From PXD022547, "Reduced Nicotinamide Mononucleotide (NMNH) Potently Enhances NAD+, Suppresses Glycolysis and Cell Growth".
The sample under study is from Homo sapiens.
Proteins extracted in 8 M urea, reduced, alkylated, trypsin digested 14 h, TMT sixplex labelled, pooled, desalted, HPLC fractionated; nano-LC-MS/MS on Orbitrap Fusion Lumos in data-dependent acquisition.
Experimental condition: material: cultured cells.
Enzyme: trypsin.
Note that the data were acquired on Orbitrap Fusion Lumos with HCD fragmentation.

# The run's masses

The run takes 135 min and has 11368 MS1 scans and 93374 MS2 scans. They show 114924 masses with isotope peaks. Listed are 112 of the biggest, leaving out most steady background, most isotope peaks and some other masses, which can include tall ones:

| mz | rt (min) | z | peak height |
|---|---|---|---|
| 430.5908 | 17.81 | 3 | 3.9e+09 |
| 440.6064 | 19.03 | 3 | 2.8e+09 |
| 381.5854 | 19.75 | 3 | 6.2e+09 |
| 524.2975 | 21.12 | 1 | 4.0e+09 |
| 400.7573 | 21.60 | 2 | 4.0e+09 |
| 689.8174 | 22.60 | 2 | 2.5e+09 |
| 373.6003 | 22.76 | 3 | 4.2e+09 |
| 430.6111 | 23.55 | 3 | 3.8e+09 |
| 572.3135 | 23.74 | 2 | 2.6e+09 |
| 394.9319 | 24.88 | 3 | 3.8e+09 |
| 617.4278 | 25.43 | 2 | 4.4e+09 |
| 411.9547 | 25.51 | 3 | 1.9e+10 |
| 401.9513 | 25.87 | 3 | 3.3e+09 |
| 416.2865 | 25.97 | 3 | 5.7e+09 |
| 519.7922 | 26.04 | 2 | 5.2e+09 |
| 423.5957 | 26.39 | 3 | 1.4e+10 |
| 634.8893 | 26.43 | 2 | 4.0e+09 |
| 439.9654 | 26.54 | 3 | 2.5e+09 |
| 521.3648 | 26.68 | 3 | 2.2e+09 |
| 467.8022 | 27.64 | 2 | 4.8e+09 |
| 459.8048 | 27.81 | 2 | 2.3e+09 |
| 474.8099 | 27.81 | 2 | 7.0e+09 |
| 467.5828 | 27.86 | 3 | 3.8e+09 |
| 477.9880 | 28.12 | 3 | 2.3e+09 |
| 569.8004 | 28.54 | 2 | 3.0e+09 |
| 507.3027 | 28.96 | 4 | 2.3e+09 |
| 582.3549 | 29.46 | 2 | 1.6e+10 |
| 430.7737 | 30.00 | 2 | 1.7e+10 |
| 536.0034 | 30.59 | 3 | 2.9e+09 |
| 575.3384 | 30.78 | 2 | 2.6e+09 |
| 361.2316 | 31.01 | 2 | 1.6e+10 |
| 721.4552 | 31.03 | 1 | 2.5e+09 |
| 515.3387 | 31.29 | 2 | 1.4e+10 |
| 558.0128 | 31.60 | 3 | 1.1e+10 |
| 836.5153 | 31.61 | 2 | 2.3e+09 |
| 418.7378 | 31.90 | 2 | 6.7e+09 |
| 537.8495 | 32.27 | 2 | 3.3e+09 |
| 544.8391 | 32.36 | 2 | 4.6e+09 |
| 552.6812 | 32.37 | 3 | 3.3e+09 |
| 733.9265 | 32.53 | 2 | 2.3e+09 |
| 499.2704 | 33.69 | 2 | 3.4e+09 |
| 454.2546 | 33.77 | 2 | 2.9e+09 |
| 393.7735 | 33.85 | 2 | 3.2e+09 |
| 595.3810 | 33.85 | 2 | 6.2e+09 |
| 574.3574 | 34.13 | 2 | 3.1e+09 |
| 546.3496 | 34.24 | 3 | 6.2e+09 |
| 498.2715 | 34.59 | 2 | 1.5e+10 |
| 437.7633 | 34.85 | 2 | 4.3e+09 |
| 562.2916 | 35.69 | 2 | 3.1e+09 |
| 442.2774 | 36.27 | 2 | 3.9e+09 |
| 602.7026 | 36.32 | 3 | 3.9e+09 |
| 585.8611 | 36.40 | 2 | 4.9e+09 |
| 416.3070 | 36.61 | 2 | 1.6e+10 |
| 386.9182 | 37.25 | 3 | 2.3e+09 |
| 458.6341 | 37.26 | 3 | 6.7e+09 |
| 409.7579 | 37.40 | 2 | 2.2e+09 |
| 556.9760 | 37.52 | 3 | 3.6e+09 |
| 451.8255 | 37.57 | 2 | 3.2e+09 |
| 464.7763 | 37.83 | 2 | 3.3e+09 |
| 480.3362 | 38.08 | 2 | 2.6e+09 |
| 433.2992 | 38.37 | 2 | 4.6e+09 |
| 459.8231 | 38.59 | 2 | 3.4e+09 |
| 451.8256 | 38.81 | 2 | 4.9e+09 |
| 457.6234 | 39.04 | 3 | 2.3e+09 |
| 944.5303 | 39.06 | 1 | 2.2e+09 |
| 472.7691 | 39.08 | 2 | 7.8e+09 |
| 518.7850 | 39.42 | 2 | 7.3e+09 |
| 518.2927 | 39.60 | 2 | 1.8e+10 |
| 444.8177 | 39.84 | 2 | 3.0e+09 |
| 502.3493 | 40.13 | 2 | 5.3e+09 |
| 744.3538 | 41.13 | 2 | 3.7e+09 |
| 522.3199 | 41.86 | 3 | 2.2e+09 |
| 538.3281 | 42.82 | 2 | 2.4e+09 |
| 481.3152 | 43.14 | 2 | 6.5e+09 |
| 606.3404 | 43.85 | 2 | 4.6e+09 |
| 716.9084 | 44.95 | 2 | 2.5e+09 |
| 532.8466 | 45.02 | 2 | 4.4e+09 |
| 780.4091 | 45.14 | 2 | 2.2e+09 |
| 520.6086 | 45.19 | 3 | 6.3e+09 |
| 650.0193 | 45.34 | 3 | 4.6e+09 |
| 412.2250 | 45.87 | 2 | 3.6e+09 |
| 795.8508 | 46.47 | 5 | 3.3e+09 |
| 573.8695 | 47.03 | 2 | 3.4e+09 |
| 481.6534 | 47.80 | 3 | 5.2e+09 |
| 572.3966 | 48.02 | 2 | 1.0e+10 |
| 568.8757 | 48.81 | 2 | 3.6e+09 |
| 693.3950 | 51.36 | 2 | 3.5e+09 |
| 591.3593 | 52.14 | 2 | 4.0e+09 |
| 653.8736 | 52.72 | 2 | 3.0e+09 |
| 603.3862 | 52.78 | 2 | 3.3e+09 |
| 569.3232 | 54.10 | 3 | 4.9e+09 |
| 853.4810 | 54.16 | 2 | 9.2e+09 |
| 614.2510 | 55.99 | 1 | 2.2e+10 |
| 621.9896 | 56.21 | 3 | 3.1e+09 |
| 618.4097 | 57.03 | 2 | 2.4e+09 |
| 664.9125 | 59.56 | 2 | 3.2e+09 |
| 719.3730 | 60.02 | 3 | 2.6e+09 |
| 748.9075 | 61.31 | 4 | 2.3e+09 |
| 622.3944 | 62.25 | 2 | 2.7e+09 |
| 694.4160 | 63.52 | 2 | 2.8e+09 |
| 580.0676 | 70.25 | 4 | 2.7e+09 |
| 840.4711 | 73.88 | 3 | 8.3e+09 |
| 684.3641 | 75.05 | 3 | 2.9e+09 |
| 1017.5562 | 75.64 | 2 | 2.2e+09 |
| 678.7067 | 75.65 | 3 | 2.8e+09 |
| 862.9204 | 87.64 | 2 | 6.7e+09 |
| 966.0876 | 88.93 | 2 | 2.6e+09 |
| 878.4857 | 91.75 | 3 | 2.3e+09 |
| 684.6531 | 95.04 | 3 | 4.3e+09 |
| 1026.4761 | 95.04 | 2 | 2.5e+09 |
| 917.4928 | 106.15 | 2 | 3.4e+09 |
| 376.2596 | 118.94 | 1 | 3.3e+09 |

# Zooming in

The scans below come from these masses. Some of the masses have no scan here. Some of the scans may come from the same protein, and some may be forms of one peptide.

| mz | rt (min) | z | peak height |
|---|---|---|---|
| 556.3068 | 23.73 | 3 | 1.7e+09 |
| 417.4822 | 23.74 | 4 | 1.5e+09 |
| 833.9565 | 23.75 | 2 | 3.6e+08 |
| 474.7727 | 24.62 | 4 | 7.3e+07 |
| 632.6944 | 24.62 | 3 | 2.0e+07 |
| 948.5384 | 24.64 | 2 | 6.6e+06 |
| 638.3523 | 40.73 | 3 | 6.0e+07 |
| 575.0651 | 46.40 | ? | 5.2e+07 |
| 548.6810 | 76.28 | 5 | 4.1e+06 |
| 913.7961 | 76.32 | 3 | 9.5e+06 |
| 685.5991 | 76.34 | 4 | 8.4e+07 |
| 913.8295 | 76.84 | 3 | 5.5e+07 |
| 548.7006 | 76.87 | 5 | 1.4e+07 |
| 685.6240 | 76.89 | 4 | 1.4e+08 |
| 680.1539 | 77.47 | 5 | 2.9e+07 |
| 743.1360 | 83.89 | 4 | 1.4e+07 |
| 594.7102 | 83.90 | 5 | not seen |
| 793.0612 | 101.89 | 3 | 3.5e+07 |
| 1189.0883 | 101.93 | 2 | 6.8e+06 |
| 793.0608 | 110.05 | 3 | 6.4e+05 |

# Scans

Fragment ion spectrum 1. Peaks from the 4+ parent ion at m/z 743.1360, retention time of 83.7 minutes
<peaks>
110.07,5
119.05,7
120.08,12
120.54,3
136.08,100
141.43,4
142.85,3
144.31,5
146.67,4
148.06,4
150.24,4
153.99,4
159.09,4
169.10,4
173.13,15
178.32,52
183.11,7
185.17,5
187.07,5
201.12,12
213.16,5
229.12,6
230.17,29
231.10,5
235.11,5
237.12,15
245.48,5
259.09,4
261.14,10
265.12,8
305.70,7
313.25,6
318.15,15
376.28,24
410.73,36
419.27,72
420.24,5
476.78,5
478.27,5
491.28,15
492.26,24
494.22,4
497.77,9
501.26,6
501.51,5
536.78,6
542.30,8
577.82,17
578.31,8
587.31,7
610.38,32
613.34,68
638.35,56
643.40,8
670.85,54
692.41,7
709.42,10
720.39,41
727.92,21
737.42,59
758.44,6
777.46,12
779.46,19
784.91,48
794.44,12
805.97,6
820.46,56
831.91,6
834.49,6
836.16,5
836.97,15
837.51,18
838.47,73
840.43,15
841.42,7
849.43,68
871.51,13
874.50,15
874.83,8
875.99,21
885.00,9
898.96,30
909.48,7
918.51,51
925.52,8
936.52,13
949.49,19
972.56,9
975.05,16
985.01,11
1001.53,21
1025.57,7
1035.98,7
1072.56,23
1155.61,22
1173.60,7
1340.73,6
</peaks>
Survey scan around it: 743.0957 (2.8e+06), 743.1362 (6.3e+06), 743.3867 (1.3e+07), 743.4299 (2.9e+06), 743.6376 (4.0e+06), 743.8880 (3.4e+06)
Putative IDs:
  (+229.16)-GFGFVTYATVEEVDAAMN(+0.98)ARPHK(+229.16) 0.99
Source protein: Heterogeneous nuclear ribonucleoprotein A1 (HNRNPA1, P09651) (or a close relative)
Ions assigned:
110.07  imm(H)
120.08  imm(F)
136.08  imm(Y)
173.13  internal-VT-CO
183.11  internal-VT-H2O
187.07  internal-DA
201.12  internal-VT
229.12  internal-VE
230.17  whole tag
231.10  internal-EE-CO
235.11  internal-YA
237.12  internal-TY-CO
259.09  internal-EE
265.12  internal-TY
305.70  y3++
376.28  y1+
419.27  y5++
476.78  y6++
491.28  b3+
542.30  y7++
577.82  y8++
613.34  y9++
638.35  b4+
670.85  y10++
709.42  a5+
720.39  y11++
737.42  b5+
784.91  y12++
820.46  b6-H2O+
838.47  b6+
840.43  y13-H2O++
849.43  y13++
898.96  y14++
949.49  y15++
985.01  y16++
1001.53  b7+
1072.56  b8+
1155.61  b9-H2O+

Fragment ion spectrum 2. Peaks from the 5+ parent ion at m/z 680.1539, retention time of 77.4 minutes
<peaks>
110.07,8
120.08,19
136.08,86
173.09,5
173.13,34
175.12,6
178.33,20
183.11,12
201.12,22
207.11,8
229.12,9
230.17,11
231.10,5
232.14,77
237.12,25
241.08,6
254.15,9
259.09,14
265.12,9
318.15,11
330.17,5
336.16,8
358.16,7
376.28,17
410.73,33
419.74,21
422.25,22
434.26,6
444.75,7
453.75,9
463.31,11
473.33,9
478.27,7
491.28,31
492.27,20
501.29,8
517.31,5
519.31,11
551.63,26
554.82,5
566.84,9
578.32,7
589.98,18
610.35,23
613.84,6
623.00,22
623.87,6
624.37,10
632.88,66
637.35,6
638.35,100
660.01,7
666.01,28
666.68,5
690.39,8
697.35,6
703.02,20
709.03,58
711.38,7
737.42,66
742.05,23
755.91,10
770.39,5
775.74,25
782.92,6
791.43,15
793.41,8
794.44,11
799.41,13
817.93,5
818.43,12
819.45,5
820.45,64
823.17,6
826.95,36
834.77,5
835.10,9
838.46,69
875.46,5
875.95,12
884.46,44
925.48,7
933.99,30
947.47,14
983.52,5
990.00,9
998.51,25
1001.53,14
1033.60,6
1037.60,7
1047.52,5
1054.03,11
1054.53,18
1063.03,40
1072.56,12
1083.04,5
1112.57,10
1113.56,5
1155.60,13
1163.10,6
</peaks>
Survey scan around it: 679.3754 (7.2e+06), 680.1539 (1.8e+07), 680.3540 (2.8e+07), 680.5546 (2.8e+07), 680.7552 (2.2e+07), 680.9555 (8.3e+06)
Relative to scan 1, this peptide measures about 427.22 Da heavier. The peaks in common include scan 1's b3+, b4+, b5+, b6+, b7+ and b8+. Shifted by that mass, divided by the ion's charge: scan 1's y3++ to 519.31 (y7++ here), y5++ to 632.88 (y9++ here), y6++ to 690.39 (y10++ here), y7++ to 755.91 (y11++ here), y8++ to 791.43 (y12++ here).
Putative IDs:
  (+229.16)-GFGFVTYATVEEVDAAMN(+0.98)ARPHK(+229.16)VDGR 0.80
  (+229.16)-GFGFVTYATVEEVDAAMNAR(+0.98)PHK(+229.16)VDGR 0.20
Source protein: Heterogeneous nuclear ribonucleoprotein A1 (HNRNPA1, P09651) (or a close relative)
Ions assigned under the best match:
110.07  imm(H)
120.08  imm(F)
136.08  imm(Y)
173.09  internal-AT
173.13  internal-VT-CO
175.12  y1+
183.11  internal-VT-H2O
201.12  internal-VT
229.12  internal-VE
230.17  whole tag
231.10  internal-EE-CO
232.14  y2+
237.12  internal-TY-CO
241.08  internal-EE-H2O
259.09  internal-EE
265.12  internal-TY
318.15  internal-TYA-H2O
330.17  internal-TVE
336.16  internal-TYA
358.16  internal-VEE
422.25  y9+++
434.26  b2+
491.28  b3+
519.31  y7++
551.63  y13+++
589.98  y14+++
610.35  a4+
623.00  y15+++
623.87  y9-H2O++
624.37  y9-NH3++
632.88  y9++
638.35  b4+
666.01  y16+++
690.39  y10++
709.03  y17+++
737.42  b5+
742.05  y18+++
755.91  y11++
775.74  y19+++
791.43  y12++
799.41  y20+++
817.93  y13-H2O++
818.43  y13-NH3++
820.45  b6-H2O+
826.95  y13++
838.46  b6+
875.46  y14-H2O++
875.95  y14-NH3++
884.46  y14++
925.48  y15-NH3++
933.99  y15++
983.52  b7-H2O+
990.00  y16-NH3++
998.51  y16++
1001.53  b7+
1037.60  y7+
1054.03  y17-H2O++
1054.53  y17-NH3++
1063.03  y17++
1072.56  b8+
1112.57  y18++
1155.60  b9-H2O+
1163.10  y19++

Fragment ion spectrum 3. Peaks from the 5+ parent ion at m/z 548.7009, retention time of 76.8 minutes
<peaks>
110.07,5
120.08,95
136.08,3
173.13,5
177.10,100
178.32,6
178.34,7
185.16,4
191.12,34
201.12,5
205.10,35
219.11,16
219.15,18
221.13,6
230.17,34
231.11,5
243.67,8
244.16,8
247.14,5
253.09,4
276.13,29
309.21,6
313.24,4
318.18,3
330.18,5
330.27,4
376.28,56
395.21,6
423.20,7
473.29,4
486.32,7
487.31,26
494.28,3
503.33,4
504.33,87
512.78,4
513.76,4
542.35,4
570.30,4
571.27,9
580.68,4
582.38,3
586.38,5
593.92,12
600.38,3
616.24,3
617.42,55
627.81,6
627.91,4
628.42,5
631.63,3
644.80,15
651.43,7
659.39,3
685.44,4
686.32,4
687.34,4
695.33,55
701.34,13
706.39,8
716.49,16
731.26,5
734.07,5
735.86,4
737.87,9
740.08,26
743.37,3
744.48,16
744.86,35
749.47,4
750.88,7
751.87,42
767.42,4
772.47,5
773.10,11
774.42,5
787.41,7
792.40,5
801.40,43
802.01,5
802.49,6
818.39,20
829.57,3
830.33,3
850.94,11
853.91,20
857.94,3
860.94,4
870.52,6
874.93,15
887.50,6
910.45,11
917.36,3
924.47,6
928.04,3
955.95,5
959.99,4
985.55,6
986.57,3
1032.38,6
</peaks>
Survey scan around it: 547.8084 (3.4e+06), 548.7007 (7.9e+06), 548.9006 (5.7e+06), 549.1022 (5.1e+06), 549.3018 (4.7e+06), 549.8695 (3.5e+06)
Putative IDs:
  GFAFVTFDDHDSVDK(+229.16)IVIQK(+229.16) 0.99
Source protein: Heterogeneous nuclear ribonucleoprotein A1 (HNRNPA1, P09651) (or a close relative)
Ions assigned:
110.07  imm(H)
120.08  imm(F)
173.13  internal-VT-CO
177.10  a2+
191.12  internal-FA-CO
201.12  internal-VT
205.10  b2+
219.11  internal-FA
219.15  internal-FV-CO
230.17  whole tag
244.16  y2-NH3++
247.14  internal-FV
253.09  internal-DH
276.13  b3+
309.21  y3++
318.18  internal-AFV
376.28  y1+
395.21  a4+
423.20  b4+
473.29  internal-DK(+229.16)
486.32  y2-H2O+
487.31  y2-NH3+
504.33  y2+
580.68  y11+++
586.38  internal-DK(+229.16)I
593.92  y6++
617.42  y3+
651.43  y7++
659.39  internal-SVDK(+229.16)
685.44  internal-VDK(+229.16)I
706.39  y14+++
716.49  y4+
740.08  y15+++
744.48  y9++
773.10  y16+++
829.57  y5+
870.52  y11++
928.04  y12++
955.95  b15++
985.55  y13++

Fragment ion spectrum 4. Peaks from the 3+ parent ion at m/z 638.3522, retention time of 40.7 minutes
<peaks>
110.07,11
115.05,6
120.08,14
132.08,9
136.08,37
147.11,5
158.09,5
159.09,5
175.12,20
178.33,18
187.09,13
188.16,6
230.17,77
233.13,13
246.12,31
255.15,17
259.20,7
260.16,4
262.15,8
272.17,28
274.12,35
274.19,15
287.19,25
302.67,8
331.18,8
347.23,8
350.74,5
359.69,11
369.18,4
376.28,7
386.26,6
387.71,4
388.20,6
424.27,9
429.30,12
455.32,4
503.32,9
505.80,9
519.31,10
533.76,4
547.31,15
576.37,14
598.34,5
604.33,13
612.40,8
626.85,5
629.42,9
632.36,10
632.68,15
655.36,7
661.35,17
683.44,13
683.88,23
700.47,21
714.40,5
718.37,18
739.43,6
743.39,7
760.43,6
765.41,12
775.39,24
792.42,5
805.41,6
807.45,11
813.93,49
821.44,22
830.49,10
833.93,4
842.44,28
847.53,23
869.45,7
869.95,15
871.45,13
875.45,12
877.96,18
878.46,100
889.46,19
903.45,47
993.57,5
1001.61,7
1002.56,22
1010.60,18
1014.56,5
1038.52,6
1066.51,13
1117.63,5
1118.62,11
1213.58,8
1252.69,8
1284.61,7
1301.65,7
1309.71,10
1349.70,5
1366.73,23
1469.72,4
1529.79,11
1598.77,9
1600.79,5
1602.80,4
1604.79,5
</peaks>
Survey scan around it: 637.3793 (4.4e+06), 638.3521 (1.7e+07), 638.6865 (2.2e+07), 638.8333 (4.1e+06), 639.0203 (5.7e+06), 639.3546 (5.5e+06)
Putative IDs:
  (+229.16)-GPYGGGGQYFAK(+229.16)PR 0.99
Source protein: Heterogeneous nuclear ribonucleoprotein A1 (HNRNPA1, P09651)
Ions assigned:
115.05  internal-GG
120.08  imm(F)
136.08  imm(Y)
158.09  y1-NH3+
175.12  y1+
230.17  whole tag
255.15  y2-NH3+
259.20  a1+
272.17  y2+
287.19  b1+
350.74  y4++
424.27  y5++
429.30  internal-AK(+229.16)
455.32  internal-K(+229.16)P
505.80  y6++
519.31  a3+
547.31  b3+
576.37  internal-FAK(+229.16)
598.34  y8++
604.33  b4+
612.40  y3-NH3+
626.85  y9++
632.36  precursor-H2O+++
632.68  precursor-NH3+++
655.36  y10++
661.35  b5+
683.44  y4-NH3+
683.88  y11++
700.47  y4+
718.37  b6+
765.41  y12++
775.39  b7+
805.41  y13-NH3++
813.93  y13++
821.44  b12++
847.53  y5+
875.45  a8+
903.45  b8+
993.57  y6-NH3+
1010.60  y6+
1038.52  a9+
1066.51  b9+
1213.58  b10+
1252.69  y9+
1284.61  b11+
1309.71  y10+
1349.70  y11-NH3+
1366.73  y11+
1529.79  y12+

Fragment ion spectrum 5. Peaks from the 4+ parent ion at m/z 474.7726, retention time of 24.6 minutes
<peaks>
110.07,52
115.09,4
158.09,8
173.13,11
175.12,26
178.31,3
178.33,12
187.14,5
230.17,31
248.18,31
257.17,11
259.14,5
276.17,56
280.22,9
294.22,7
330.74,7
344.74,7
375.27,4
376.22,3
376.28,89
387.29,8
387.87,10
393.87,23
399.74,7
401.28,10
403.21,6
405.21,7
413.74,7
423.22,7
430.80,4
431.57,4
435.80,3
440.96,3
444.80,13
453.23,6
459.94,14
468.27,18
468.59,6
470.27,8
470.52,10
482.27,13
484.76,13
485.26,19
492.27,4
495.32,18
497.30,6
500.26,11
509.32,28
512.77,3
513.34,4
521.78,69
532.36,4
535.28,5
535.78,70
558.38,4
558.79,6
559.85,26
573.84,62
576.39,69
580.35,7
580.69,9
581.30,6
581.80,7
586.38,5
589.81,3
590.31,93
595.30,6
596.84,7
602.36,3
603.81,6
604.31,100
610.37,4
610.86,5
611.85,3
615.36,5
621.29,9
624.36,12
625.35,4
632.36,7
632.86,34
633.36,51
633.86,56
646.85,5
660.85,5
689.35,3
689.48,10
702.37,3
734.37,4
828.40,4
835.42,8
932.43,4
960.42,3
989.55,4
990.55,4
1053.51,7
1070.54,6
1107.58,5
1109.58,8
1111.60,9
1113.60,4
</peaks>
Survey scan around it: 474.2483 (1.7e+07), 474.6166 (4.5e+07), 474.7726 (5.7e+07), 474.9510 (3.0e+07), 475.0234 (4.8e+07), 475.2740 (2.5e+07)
Putative IDs:
  (+229.16)-EDSQRPGAHLTVK(+229.16) 0.95
Source protein: Heterogeneous nuclear ribonucleoprotein A1 (HNRNPA1, P09651) (or a close relative)
Ions assigned:
110.07  imm(H)
230.17  whole tag
376.28  y1+
403.21  b9+++
423.22  b5++
470.27  precursor-H2O++++
470.52  precursor-NH3++++
500.26  b7++
535.78  b8++
558.38  y3-H2O+
576.39  y3+
595.30  b9-H2O++
604.31  b9++
660.85  b10++
689.48  y4+
702.37  b11-H2O++
1070.54  b8+

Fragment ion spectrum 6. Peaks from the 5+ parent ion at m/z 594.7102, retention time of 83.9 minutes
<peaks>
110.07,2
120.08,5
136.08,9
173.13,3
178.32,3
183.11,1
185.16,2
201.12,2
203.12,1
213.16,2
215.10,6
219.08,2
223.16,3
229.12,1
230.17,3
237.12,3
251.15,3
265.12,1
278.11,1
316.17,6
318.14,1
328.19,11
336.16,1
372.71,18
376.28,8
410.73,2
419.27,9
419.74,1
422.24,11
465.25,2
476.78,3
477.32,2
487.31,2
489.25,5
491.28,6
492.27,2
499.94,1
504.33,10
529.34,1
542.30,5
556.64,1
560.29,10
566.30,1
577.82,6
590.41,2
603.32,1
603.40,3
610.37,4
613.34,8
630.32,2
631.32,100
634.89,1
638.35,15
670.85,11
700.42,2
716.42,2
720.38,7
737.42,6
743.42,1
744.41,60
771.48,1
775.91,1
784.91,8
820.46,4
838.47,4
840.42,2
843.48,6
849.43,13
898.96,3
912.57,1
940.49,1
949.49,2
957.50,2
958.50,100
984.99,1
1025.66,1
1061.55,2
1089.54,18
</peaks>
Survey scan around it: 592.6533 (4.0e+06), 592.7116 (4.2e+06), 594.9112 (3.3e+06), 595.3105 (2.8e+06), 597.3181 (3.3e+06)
The same neutral mass as scan 1, in a different charge state and at about the same time. Shared peaks include scan 1's y8++, y9++, y10++, y11++, y12++, y13++, y14++ and y15++.
Putative IDs:
  (+229.16)-GFGFVTYATVEEVDAAMN(+0.98)ARPHK(+229.16) 0.98
Source protein: Heterogeneous nuclear ribonucleoprotein A1 (HNRNPA1, P09651) (or a close relative)
Ions assigned:
110.07  imm(H)
120.08  imm(F)
136.08  imm(Y)
230.17  whole tag
318.14  internal-TYA-H2O
336.16  internal-TYA
376.28  y1+
419.27  y5++
476.78  y6++
491.28  b3+
542.30  y7++
577.82  y8++
613.34  y9++
638.35  b4+
670.85  y10++
720.38  y11++
737.42  b5+
784.91  y12++
820.46  b6-H2O+
838.47  b6+
840.42  y13-H2O++
849.43  y13++
898.96  y14++
940.49  y15-H2O++
949.49  y15++

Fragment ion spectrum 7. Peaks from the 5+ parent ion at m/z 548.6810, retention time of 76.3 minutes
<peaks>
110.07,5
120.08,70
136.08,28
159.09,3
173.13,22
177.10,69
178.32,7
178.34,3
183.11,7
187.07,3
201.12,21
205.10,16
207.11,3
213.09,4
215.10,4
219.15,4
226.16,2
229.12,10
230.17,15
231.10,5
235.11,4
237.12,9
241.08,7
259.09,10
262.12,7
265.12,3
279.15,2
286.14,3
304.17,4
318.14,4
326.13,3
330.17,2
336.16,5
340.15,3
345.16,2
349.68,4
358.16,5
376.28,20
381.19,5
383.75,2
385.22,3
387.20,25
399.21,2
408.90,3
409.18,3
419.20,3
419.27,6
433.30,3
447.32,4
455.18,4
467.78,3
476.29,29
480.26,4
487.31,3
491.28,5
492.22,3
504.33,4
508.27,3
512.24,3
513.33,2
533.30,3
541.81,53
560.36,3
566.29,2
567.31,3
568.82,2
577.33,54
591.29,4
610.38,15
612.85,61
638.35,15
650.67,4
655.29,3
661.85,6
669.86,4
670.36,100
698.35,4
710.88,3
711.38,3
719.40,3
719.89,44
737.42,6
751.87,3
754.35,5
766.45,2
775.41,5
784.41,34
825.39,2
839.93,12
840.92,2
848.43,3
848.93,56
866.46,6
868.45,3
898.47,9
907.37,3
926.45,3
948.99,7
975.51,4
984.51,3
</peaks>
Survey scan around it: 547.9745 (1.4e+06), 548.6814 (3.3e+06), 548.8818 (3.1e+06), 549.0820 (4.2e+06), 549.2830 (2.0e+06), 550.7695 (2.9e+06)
Putative IDs:
  GFGFVTYATVEEVDAAMNARPHK(+229.16) 0.99
Source protein: Heterogeneous nuclear ribonucleoprotein A1 (HNRNPA1, P09651) (or a close relative)
Ions assigned:
110.07  imm(H)
120.08  imm(F)
136.08  imm(Y)
173.13  internal-VT-CO
177.10  a2+
183.11  internal-VT-H2O
187.07  internal-DA
201.12  internal-VT
205.10  b2+
207.11  internal-YA-CO
215.10  internal-VD
229.12  internal-VE
230.17  whole tag
231.10  internal-EE-CO
235.11  internal-YA
237.12  internal-TY-CO
241.08  internal-EE-H2O
259.09  internal-EE
262.12  b3+
265.12  internal-TY
286.14  internal-VDA
304.17  internal-GFV
318.14  internal-TYA-H2O
336.16  internal-TYA
340.15  internal-VEE-H2O
358.16  internal-VEE
376.28  y1+
383.75  y4++
385.22  y8+++
408.90  y9+++
419.27  y5++
467.78  y6-NH3++
476.29  y6++
480.26  y11+++
513.33  y2+
533.30  y7-NH3++
541.81  y7++
566.29  y13+++
568.82  y8-NH3++
577.33  y8++
591.29  b6-H2O+
612.85  y9++
661.85  y10-NH3++
670.36  y10++
711.38  y11-NH3++
719.89  y11++
754.35  b7-H2O+
775.41  y12-H2O++
784.41  y12++
825.39  b8-H2O+
839.93  y13-H2O++
848.93  y13++
898.47  y14++
948.99  y15++
975.51  y16-H2O++
984.51  y16++

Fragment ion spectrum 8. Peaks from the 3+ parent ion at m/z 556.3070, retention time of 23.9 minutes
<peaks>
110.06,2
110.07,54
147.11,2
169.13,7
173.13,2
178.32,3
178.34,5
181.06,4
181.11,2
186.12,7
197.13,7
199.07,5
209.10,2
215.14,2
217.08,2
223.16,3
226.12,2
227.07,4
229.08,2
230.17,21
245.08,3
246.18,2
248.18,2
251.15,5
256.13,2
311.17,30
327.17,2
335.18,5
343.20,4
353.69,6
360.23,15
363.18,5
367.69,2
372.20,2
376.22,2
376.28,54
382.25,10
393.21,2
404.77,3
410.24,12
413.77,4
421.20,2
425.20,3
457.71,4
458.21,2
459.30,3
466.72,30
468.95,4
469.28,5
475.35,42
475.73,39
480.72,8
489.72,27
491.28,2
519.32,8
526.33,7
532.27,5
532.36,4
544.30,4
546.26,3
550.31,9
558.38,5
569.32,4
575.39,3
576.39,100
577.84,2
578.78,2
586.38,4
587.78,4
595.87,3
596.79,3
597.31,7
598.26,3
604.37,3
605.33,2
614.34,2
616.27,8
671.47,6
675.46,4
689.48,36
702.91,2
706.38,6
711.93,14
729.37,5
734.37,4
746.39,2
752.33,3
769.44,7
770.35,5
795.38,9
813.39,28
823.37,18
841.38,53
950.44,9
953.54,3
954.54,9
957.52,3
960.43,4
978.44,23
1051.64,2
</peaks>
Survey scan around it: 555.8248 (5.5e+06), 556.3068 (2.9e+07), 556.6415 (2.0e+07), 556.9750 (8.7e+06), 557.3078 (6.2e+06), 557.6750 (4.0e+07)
Relative to scan 5, the neutral mass is about 229.16 Da lighter. Shared peaks include that scan's y1+, y3+ and y4+. Moved by the same mass, divided by the ion's charge: that scan's b8+ to 841.38, b8++ to 421.20, b9++ to 489.72, b10++ to 546.26.
Putative IDs:
  EDSQRPGAHLTVK(+229.16) 0.99
Source protein: Heterogeneous nuclear ribonucleoprotein A1 (HNRNPA1, P09651) (or a close relative)
Ions assigned:
110.07  imm(H)
181.11  internal-AH-CO
197.13  internal-LT-H2O
209.10  internal-AH
215.14  internal-LT
217.08  a2+
223.16  internal-HL-CO
226.12  internal-PGA
227.07  b2-H2O+
230.17  whole tag
245.08  b2+
251.15  internal-HL
363.18  internal-PGAH
376.28  y1+
404.77  y5-H2O++
413.77  y5++
421.20  b8++
469.28  y7-NH3++
475.35  y2+
480.72  b9-H2O++
489.72  b9++
526.33  y8++
546.26  b10++
550.31  precursor-H2O+++
558.38  y3-H2O+
576.39  y3+
587.78  b11-H2O++
595.87  y9-NH3++
596.79  b11++
598.26  b5-H2O+
604.37  y9++
616.27  b5+
671.47  y4-H2O+
689.48  y4+
702.91  y11-H2O++
711.93  y11++
752.33  b7-H2O+
769.44  y12++
770.35  b7+
813.39  a8+
823.37  b8-H2O+
841.38  b8+
950.44  a9+
960.43  b9-H2O+
978.44  b9+
1051.64  y8+

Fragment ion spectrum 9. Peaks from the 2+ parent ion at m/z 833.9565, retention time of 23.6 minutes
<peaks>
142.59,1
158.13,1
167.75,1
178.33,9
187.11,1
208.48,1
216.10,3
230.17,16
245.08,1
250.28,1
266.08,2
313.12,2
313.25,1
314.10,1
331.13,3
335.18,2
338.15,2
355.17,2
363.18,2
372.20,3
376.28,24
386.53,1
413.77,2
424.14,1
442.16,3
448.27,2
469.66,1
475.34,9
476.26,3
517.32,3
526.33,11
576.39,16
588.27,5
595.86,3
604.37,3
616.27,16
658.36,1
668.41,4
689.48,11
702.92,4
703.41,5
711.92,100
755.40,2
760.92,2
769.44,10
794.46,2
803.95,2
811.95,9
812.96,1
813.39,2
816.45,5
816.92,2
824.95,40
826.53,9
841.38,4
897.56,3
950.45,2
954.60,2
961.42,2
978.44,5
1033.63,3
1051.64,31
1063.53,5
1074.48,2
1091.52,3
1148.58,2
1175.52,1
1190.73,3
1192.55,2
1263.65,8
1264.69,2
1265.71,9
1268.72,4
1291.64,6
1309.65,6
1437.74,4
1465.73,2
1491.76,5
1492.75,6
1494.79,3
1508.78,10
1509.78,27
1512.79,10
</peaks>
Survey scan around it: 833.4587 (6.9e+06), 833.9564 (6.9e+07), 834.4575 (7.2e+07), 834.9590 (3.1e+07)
The same neutral mass as scan 8, at another charge and at about the same time. Recurring here: scan 8's y1+, y2+, y3+, y4+, y8+, y8++, y11++ and y12++.
Putative IDs:
  EDSQRPGAHLTVK(+229.16) 0.99
Source protein: Heterogeneous nuclear ribonucleoprotein A1 (HNRNPA1, P09651) (or a close relative)
Ions assigned:
216.10  internal-SQ
230.17  whole tag
245.08  b2+
313.12  internal-DSQ-H2O
314.10  b3-H2O+
331.13  internal-DSQ
363.18  internal-PGAH
372.20  internal-SQR
376.28  y1+
442.16  b4-H2O+
475.34  y2+
476.26  internal-PGAHL
517.32  y8-H2O++
526.33  y8++
576.39  y3+
588.27  b11-NH3++
595.86  y9-NH3++
616.27  b5+
668.41  y10++
689.48  y4+
702.92  y11-H2O++
703.41  y11-NH3++
711.92  y11++
760.92  y12-NH3++
769.44  y12++
824.95  precursor-H2O++
826.53  y5+
841.38  b8+
897.56  y6+
950.45  a9+
954.60  y7+
961.42  b9-NH3+
978.44  b9+
1033.63  y8-H2O+
1051.64  y8+
1063.53  a10+
1091.52  b10+
1263.65  a12+
1291.64  b12+

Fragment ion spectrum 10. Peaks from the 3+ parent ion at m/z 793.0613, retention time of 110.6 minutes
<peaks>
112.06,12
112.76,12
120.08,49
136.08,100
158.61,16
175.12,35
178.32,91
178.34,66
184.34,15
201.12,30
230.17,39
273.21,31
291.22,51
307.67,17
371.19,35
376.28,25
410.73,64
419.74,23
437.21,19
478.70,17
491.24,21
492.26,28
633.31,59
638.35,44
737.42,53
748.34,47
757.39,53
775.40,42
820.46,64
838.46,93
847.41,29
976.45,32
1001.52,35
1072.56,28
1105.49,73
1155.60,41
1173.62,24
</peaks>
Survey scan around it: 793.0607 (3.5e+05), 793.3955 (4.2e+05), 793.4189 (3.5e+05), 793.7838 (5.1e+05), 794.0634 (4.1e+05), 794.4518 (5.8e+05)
Compared with scan 6, this peptide measures about 592.35 Da lighter. Shared peaks include scan 6's b4+, b5+ and b6+.
Putative IDs:
  (+229.16)-GFGFVTYATVEEVDAAMNAR 0.99
Source protein: Heterogeneous nuclear ribonucleoprotein A1 (HNRNPA1, P09651) (or a close relative)
Ions assigned:
120.08  imm(F)
136.08  imm(Y)
175.12  y1+
201.12  internal-VT
230.17  whole tag
491.24  y4+
633.31  y6+
638.35  b4+
737.42  b5+
748.34  y7+
820.46  b6-H2O+
838.46  b6+
847.41  y8+
976.45  y9+
1001.52  b7+
1072.56  b8+
1105.49  y10+
1155.60  b9-H2O+
1173.62  b9+

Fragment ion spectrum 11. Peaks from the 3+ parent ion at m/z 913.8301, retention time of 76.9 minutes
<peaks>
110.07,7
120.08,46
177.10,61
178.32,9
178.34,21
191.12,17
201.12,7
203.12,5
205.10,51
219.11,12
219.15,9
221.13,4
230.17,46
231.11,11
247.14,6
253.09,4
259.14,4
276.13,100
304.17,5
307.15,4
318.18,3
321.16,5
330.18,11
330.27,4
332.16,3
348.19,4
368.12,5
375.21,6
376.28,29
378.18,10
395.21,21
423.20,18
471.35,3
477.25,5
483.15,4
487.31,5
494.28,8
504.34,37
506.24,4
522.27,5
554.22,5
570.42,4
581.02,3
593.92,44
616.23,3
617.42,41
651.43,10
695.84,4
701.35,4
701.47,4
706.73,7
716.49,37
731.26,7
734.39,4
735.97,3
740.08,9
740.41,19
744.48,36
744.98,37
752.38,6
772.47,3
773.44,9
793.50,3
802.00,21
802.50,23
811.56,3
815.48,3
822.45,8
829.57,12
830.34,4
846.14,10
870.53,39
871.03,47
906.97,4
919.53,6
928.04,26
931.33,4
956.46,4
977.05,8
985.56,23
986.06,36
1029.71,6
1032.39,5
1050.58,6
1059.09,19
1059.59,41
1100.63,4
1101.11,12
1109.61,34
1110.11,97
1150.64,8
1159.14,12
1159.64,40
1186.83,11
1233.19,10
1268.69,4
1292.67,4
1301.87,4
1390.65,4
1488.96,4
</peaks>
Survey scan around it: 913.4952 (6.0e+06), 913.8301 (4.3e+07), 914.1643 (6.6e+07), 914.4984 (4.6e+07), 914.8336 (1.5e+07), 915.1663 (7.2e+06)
The same neutral mass as scan 3, in a different charge state and at about the same time. The peaks in common include scan 3's y4+, y5+, y6++, y7++, y9++, y11++, y12++ and y13++.
Putative IDs:
  GFAFVTFDDHDSVDK(+229.16)IVIQK(+229.16) 0.99
Source protein: Heterogeneous nuclear ribonucleoprotein A1 (HNRNPA1, P09651) (or a close relative)
Ions assigned:
110.07  imm(H)
120.08  imm(F)
177.10  a2+
191.12  internal-FA-CO
201.12  internal-VT
205.10  b2+
219.11  internal-FA
219.15  internal-FV-CO
230.17  whole tag
247.14  internal-FV
253.09  internal-DH
276.13  b3+
318.18  internal-AFV
330.18  internal-FVT-H2O
348.19  internal-FVT
368.12  internal-DDH
376.28  y1+
395.21  a4+
423.20  b4+
471.35  internal-K(+229.16)I
483.15  internal-DDHD
487.31  y2-NH3+
494.28  a5+
504.34  y2+
522.27  b5+
570.42  internal-K(+229.16)IV
593.92  y6++
617.42  y3+
651.43  y7++
716.49  y4+
735.97  y9-NH3++
744.48  y9++
744.98  y9++ 13C
752.38  b7-H2O+
802.00  y10++
802.50  y10++ 13C
829.57  y5+
870.53  y11++
871.03  y11++ 13C
919.53  y12-NH3++
928.04  y12++
977.05  y13-NH3++
985.56  y13++
986.06  y13++ 13C
1050.58  y14-NH3++
1059.09  y14++
1059.59  y14++ 13C
1109.61  y15++
1150.64  y16-NH3++
1159.14  y16++
1186.83  y6+
1301.87  y7+

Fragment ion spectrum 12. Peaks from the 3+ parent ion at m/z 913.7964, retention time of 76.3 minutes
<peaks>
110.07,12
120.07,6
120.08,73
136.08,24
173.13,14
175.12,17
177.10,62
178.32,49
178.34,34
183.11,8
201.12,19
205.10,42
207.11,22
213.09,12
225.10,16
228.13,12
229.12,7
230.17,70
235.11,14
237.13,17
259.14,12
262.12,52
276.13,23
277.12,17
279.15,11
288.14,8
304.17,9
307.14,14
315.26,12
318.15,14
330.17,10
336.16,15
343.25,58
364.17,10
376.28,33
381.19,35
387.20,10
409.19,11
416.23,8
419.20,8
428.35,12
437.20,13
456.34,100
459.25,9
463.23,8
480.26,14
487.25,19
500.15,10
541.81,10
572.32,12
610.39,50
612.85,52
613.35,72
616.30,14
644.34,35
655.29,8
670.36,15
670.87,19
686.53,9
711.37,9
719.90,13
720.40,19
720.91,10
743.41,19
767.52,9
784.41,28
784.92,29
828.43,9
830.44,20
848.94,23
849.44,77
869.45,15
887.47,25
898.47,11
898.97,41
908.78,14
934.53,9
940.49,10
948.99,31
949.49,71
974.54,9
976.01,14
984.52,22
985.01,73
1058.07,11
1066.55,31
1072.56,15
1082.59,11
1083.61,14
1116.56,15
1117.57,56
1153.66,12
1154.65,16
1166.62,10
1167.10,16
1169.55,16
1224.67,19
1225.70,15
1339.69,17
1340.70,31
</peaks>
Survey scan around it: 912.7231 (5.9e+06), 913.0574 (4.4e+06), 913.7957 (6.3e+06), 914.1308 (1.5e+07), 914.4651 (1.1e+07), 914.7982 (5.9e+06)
Same neutral mass as scan 7, at another charge and at about the same time. The peaks in common include that scan's y9++, y10++, y11++, y12++, y13++, y14++, y15++ and y16++.
Putative IDs:
  GFGFVTYATVEEVDAAMNARPHK(+229.16) 0.99
Source protein: Heterogeneous nuclear ribonucleoprotein A1 (HNRNPA1, P09651) (or a close relative)
Ions assigned:
110.07  imm(H)
120.08  imm(F)
136.08  imm(Y)
177.10  a2+
205.10  b2+
230.17  whole tag
262.12  b3+
304.17  internal-GFV
318.15  internal-TYA-H2O
336.16  internal-TYA
376.28  y1+
381.19  a4+
409.19  b4+
437.20  internal-TYAT
541.81  y7++
610.39  y3+
612.85  y9++
613.35  y9++ 13C
670.36  y10++
711.37  y11-NH3++
719.90  y11++
720.40  y11++ 13C
784.41  y12++
784.92  y12++ 13C
848.94  y13++
898.47  y14++
934.53  y6-NH3+
940.49  y15-NH3++
948.99  y15++
976.01  y16-NH3++
984.52  y16++
1082.59  y7+
1116.56  y18++
1153.66  y8+
1224.67  y9+
1339.69  y10+

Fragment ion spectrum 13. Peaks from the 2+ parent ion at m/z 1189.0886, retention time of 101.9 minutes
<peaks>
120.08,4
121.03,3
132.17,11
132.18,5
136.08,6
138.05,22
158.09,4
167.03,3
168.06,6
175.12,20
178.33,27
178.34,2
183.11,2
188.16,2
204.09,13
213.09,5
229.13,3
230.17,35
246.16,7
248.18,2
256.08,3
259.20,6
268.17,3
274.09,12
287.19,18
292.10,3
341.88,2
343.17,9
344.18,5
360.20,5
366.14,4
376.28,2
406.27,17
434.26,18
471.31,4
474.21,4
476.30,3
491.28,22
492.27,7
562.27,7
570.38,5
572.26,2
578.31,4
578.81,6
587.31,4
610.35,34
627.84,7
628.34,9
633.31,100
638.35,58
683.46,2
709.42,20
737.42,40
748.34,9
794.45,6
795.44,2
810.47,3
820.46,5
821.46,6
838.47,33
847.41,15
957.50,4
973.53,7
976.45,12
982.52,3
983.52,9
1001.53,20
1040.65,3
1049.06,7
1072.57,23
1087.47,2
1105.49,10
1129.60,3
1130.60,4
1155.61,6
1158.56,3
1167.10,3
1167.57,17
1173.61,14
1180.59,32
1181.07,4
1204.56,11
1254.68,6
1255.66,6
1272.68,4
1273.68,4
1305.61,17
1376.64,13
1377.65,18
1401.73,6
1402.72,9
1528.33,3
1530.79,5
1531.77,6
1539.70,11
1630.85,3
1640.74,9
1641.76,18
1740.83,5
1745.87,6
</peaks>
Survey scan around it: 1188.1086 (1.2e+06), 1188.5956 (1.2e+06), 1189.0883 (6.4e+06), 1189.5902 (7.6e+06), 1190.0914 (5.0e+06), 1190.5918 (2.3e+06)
The same neutral mass as scan 10, at another charge, but 9 min earlier. Recurring here: scan 10's b8+, b9+, y1+, y6+, y7+, y8+, y9+ and y10+.
Putative IDs:
  (+229.16)-GFGFVTYATVEEVDAAMNAR 0.99
Source protein: Heterogeneous nuclear ribonucleoprotein A1 (HNRNPA1, P09651) (or a close relative)
Ions assigned:
120.08  imm(F)
136.08  imm(Y)
158.09  y1-NH3+
175.12  y1+
229.13  y2-NH3+
230.17  whole tag
246.16  y2+
259.20  a1+
287.19  b1+
343.17  y3-NH3+
360.20  y3+
406.27  a2+
434.26  b2+
474.21  y4-NH3+
491.28  b3+
562.27  y5+
610.35  a4+
633.31  y6+
638.35  b4+
709.42  a5+
737.42  b5+
748.34  y7+
810.47  a6+
820.46  b6-H2O+
838.47  b6+
847.41  y8+
973.53  a7+
976.45  y9+
983.52  b7-H2O+
1001.53  b7+
1072.57  b8+
1087.47  y10-H2O+
1105.49  y10+
1155.61  b9-H2O+
1173.61  b9+
1180.59  precursor-NH3++
1204.56  y11+
1254.68  b10-H2O+
1272.68  b10+
1273.68  b10+ 13C
1305.61  y12+
1376.64  y13+
1377.65  y13+ 13C
1401.73  b11+
1402.72  b11+ 13C
1539.70  y14+
1640.74  y15+

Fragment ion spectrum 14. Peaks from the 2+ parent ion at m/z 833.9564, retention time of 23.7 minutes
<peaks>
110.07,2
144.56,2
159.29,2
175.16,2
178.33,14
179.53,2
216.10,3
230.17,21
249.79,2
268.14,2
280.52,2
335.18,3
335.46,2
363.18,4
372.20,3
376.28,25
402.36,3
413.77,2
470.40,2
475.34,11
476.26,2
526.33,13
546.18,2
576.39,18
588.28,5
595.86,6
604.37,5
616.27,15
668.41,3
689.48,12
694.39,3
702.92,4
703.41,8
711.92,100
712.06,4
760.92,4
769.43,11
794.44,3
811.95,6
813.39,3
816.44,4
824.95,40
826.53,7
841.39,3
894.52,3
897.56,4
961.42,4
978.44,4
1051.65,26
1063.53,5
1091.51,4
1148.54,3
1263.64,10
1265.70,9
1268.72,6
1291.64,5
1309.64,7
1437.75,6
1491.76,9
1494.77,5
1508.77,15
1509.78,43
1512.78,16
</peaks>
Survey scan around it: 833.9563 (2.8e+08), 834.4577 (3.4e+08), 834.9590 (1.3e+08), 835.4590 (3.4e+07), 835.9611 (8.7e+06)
Same precursor as scan 9 and at about the same time. Recurring here: that scan's y3+, y4+, y5+, y8+, y8++, y10++, y11++ and y12++.
Putative IDs:
  EDSQRPGAHLTVK(+229.16) 0.99
Source protein: Heterogeneous nuclear ribonucleoprotein A1 (HNRNPA1, P09651) (or a close relative)
Ions assigned:
110.07  imm(H)
216.10  internal-SQ
230.17  whole tag
363.18  internal-PGAH
372.20  internal-SQR
376.28  y1+
475.34  y2+
476.26  internal-PGAHL
526.33  y8++
576.39  y3+
588.28  b11-NH3++
595.86  y9-NH3++
604.37  y9++
616.27  b5+
668.41  y10++
689.48  y4+
702.92  y11-H2O++
703.41  y11-NH3++
711.92  y11++
760.92  y12-NH3++
769.43  y12++
824.95  precursor-H2O++
826.53  y5+
841.39  b8+
961.42  b9-NH3+
978.44  b9+
1051.65  y8+
1063.53  a10+
1091.51  b10+
1263.64  a12+
1291.64  b12+

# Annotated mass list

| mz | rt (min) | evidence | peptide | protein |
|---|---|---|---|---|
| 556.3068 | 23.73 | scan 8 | EDSQRPGAHLTVK(+229.16) | HNRNPA1 (or a close relative) |
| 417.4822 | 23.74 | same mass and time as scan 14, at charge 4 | EDSQRPGAHLTVK(+229.16) | HNRNPA1 (or a close relative) |
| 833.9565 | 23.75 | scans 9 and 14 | EDSQRPGAHLTVK(+229.16) | HNRNPA1 (or a close relative) |
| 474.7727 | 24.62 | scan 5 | (+229.16)-EDSQRPGAHLTVK(+229.16) | HNRNPA1 (or a close relative) |
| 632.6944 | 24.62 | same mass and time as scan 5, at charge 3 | (+229.16)-EDSQRPGAHLTVK(+229.16) | HNRNPA1 (or a close relative) |
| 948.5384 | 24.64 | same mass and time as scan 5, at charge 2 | (+229.16)-EDSQRPGAHLTVK(+229.16) | HNRNPA1 (or a close relative) |
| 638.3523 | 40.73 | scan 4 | (+229.16)-GPYGGGGQYFAK(+229.16)PR | HNRNPA1 |
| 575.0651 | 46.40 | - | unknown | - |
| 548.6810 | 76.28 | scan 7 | GFGFVTYATVEEVDAAMNARPHK(+229.16) | HNRNPA1 (or a close relative) |
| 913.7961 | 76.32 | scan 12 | GFGFVTYATVEEVDAAMNARPHK(+229.16) | HNRNPA1 (or a close relative) |
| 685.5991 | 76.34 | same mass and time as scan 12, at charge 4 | GFGFVTYATVEEVDAAMNARPHK(+229.16) | HNRNPA1 (or a close relative) |
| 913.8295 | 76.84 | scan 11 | GFAFVTFDDHDSVDK(+229.16)IVIQK(+229.16) | HNRNPA1 (or a close relative) |
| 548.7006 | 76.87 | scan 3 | GFAFVTFDDHDSVDK(+229.16)IVIQK(+229.16) | HNRNPA1 (or a close relative) |
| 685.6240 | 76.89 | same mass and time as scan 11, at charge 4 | GFAFVTFDDHDSVDK(+229.16)IVIQK(+229.16) | HNRNPA1 (or a close relative) |
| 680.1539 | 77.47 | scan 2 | (+229.16)-GFGFVTYATVEEVDAAMN(+0.98)ARPHK(+229.16)VDGR (site uncertain) | HNRNPA1 (or a close relative) |
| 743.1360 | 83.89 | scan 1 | (+229.16)-GFGFVTYATVEEVDAAMN(+0.98)ARPHK(+229.16) | HNRNPA1 (or a close relative) |
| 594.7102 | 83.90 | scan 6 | (+229.16)-GFGFVTYATVEEVDAAMN(+0.98)ARPHK(+229.16) | HNRNPA1 (or a close relative) |
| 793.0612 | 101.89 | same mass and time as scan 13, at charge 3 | (+229.16)-GFGFVTYATVEEVDAAMNAR | HNRNPA1 (or a close relative) |
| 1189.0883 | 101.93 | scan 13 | (+229.16)-GFGFVTYATVEEVDAAMNAR | HNRNPA1 (or a close relative) |
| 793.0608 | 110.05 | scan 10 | (+229.16)-GFGFVTYATVEEVDAAMNAR | HNRNPA1 (or a close relative) |

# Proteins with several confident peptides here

- Scans 1, 2, 3, 4, 5, 6, 7, 8, 9, 10, 11, 12, 13 and 14: 6 peptides of Heterogeneous nuclear ribonucleoprotein A1 (HNRNPA1, P09651). These scans cover residues 56-82, 93-105, 147-166 and 339-352 of its 372 residues. 5 of the peptides could also come from a close relative.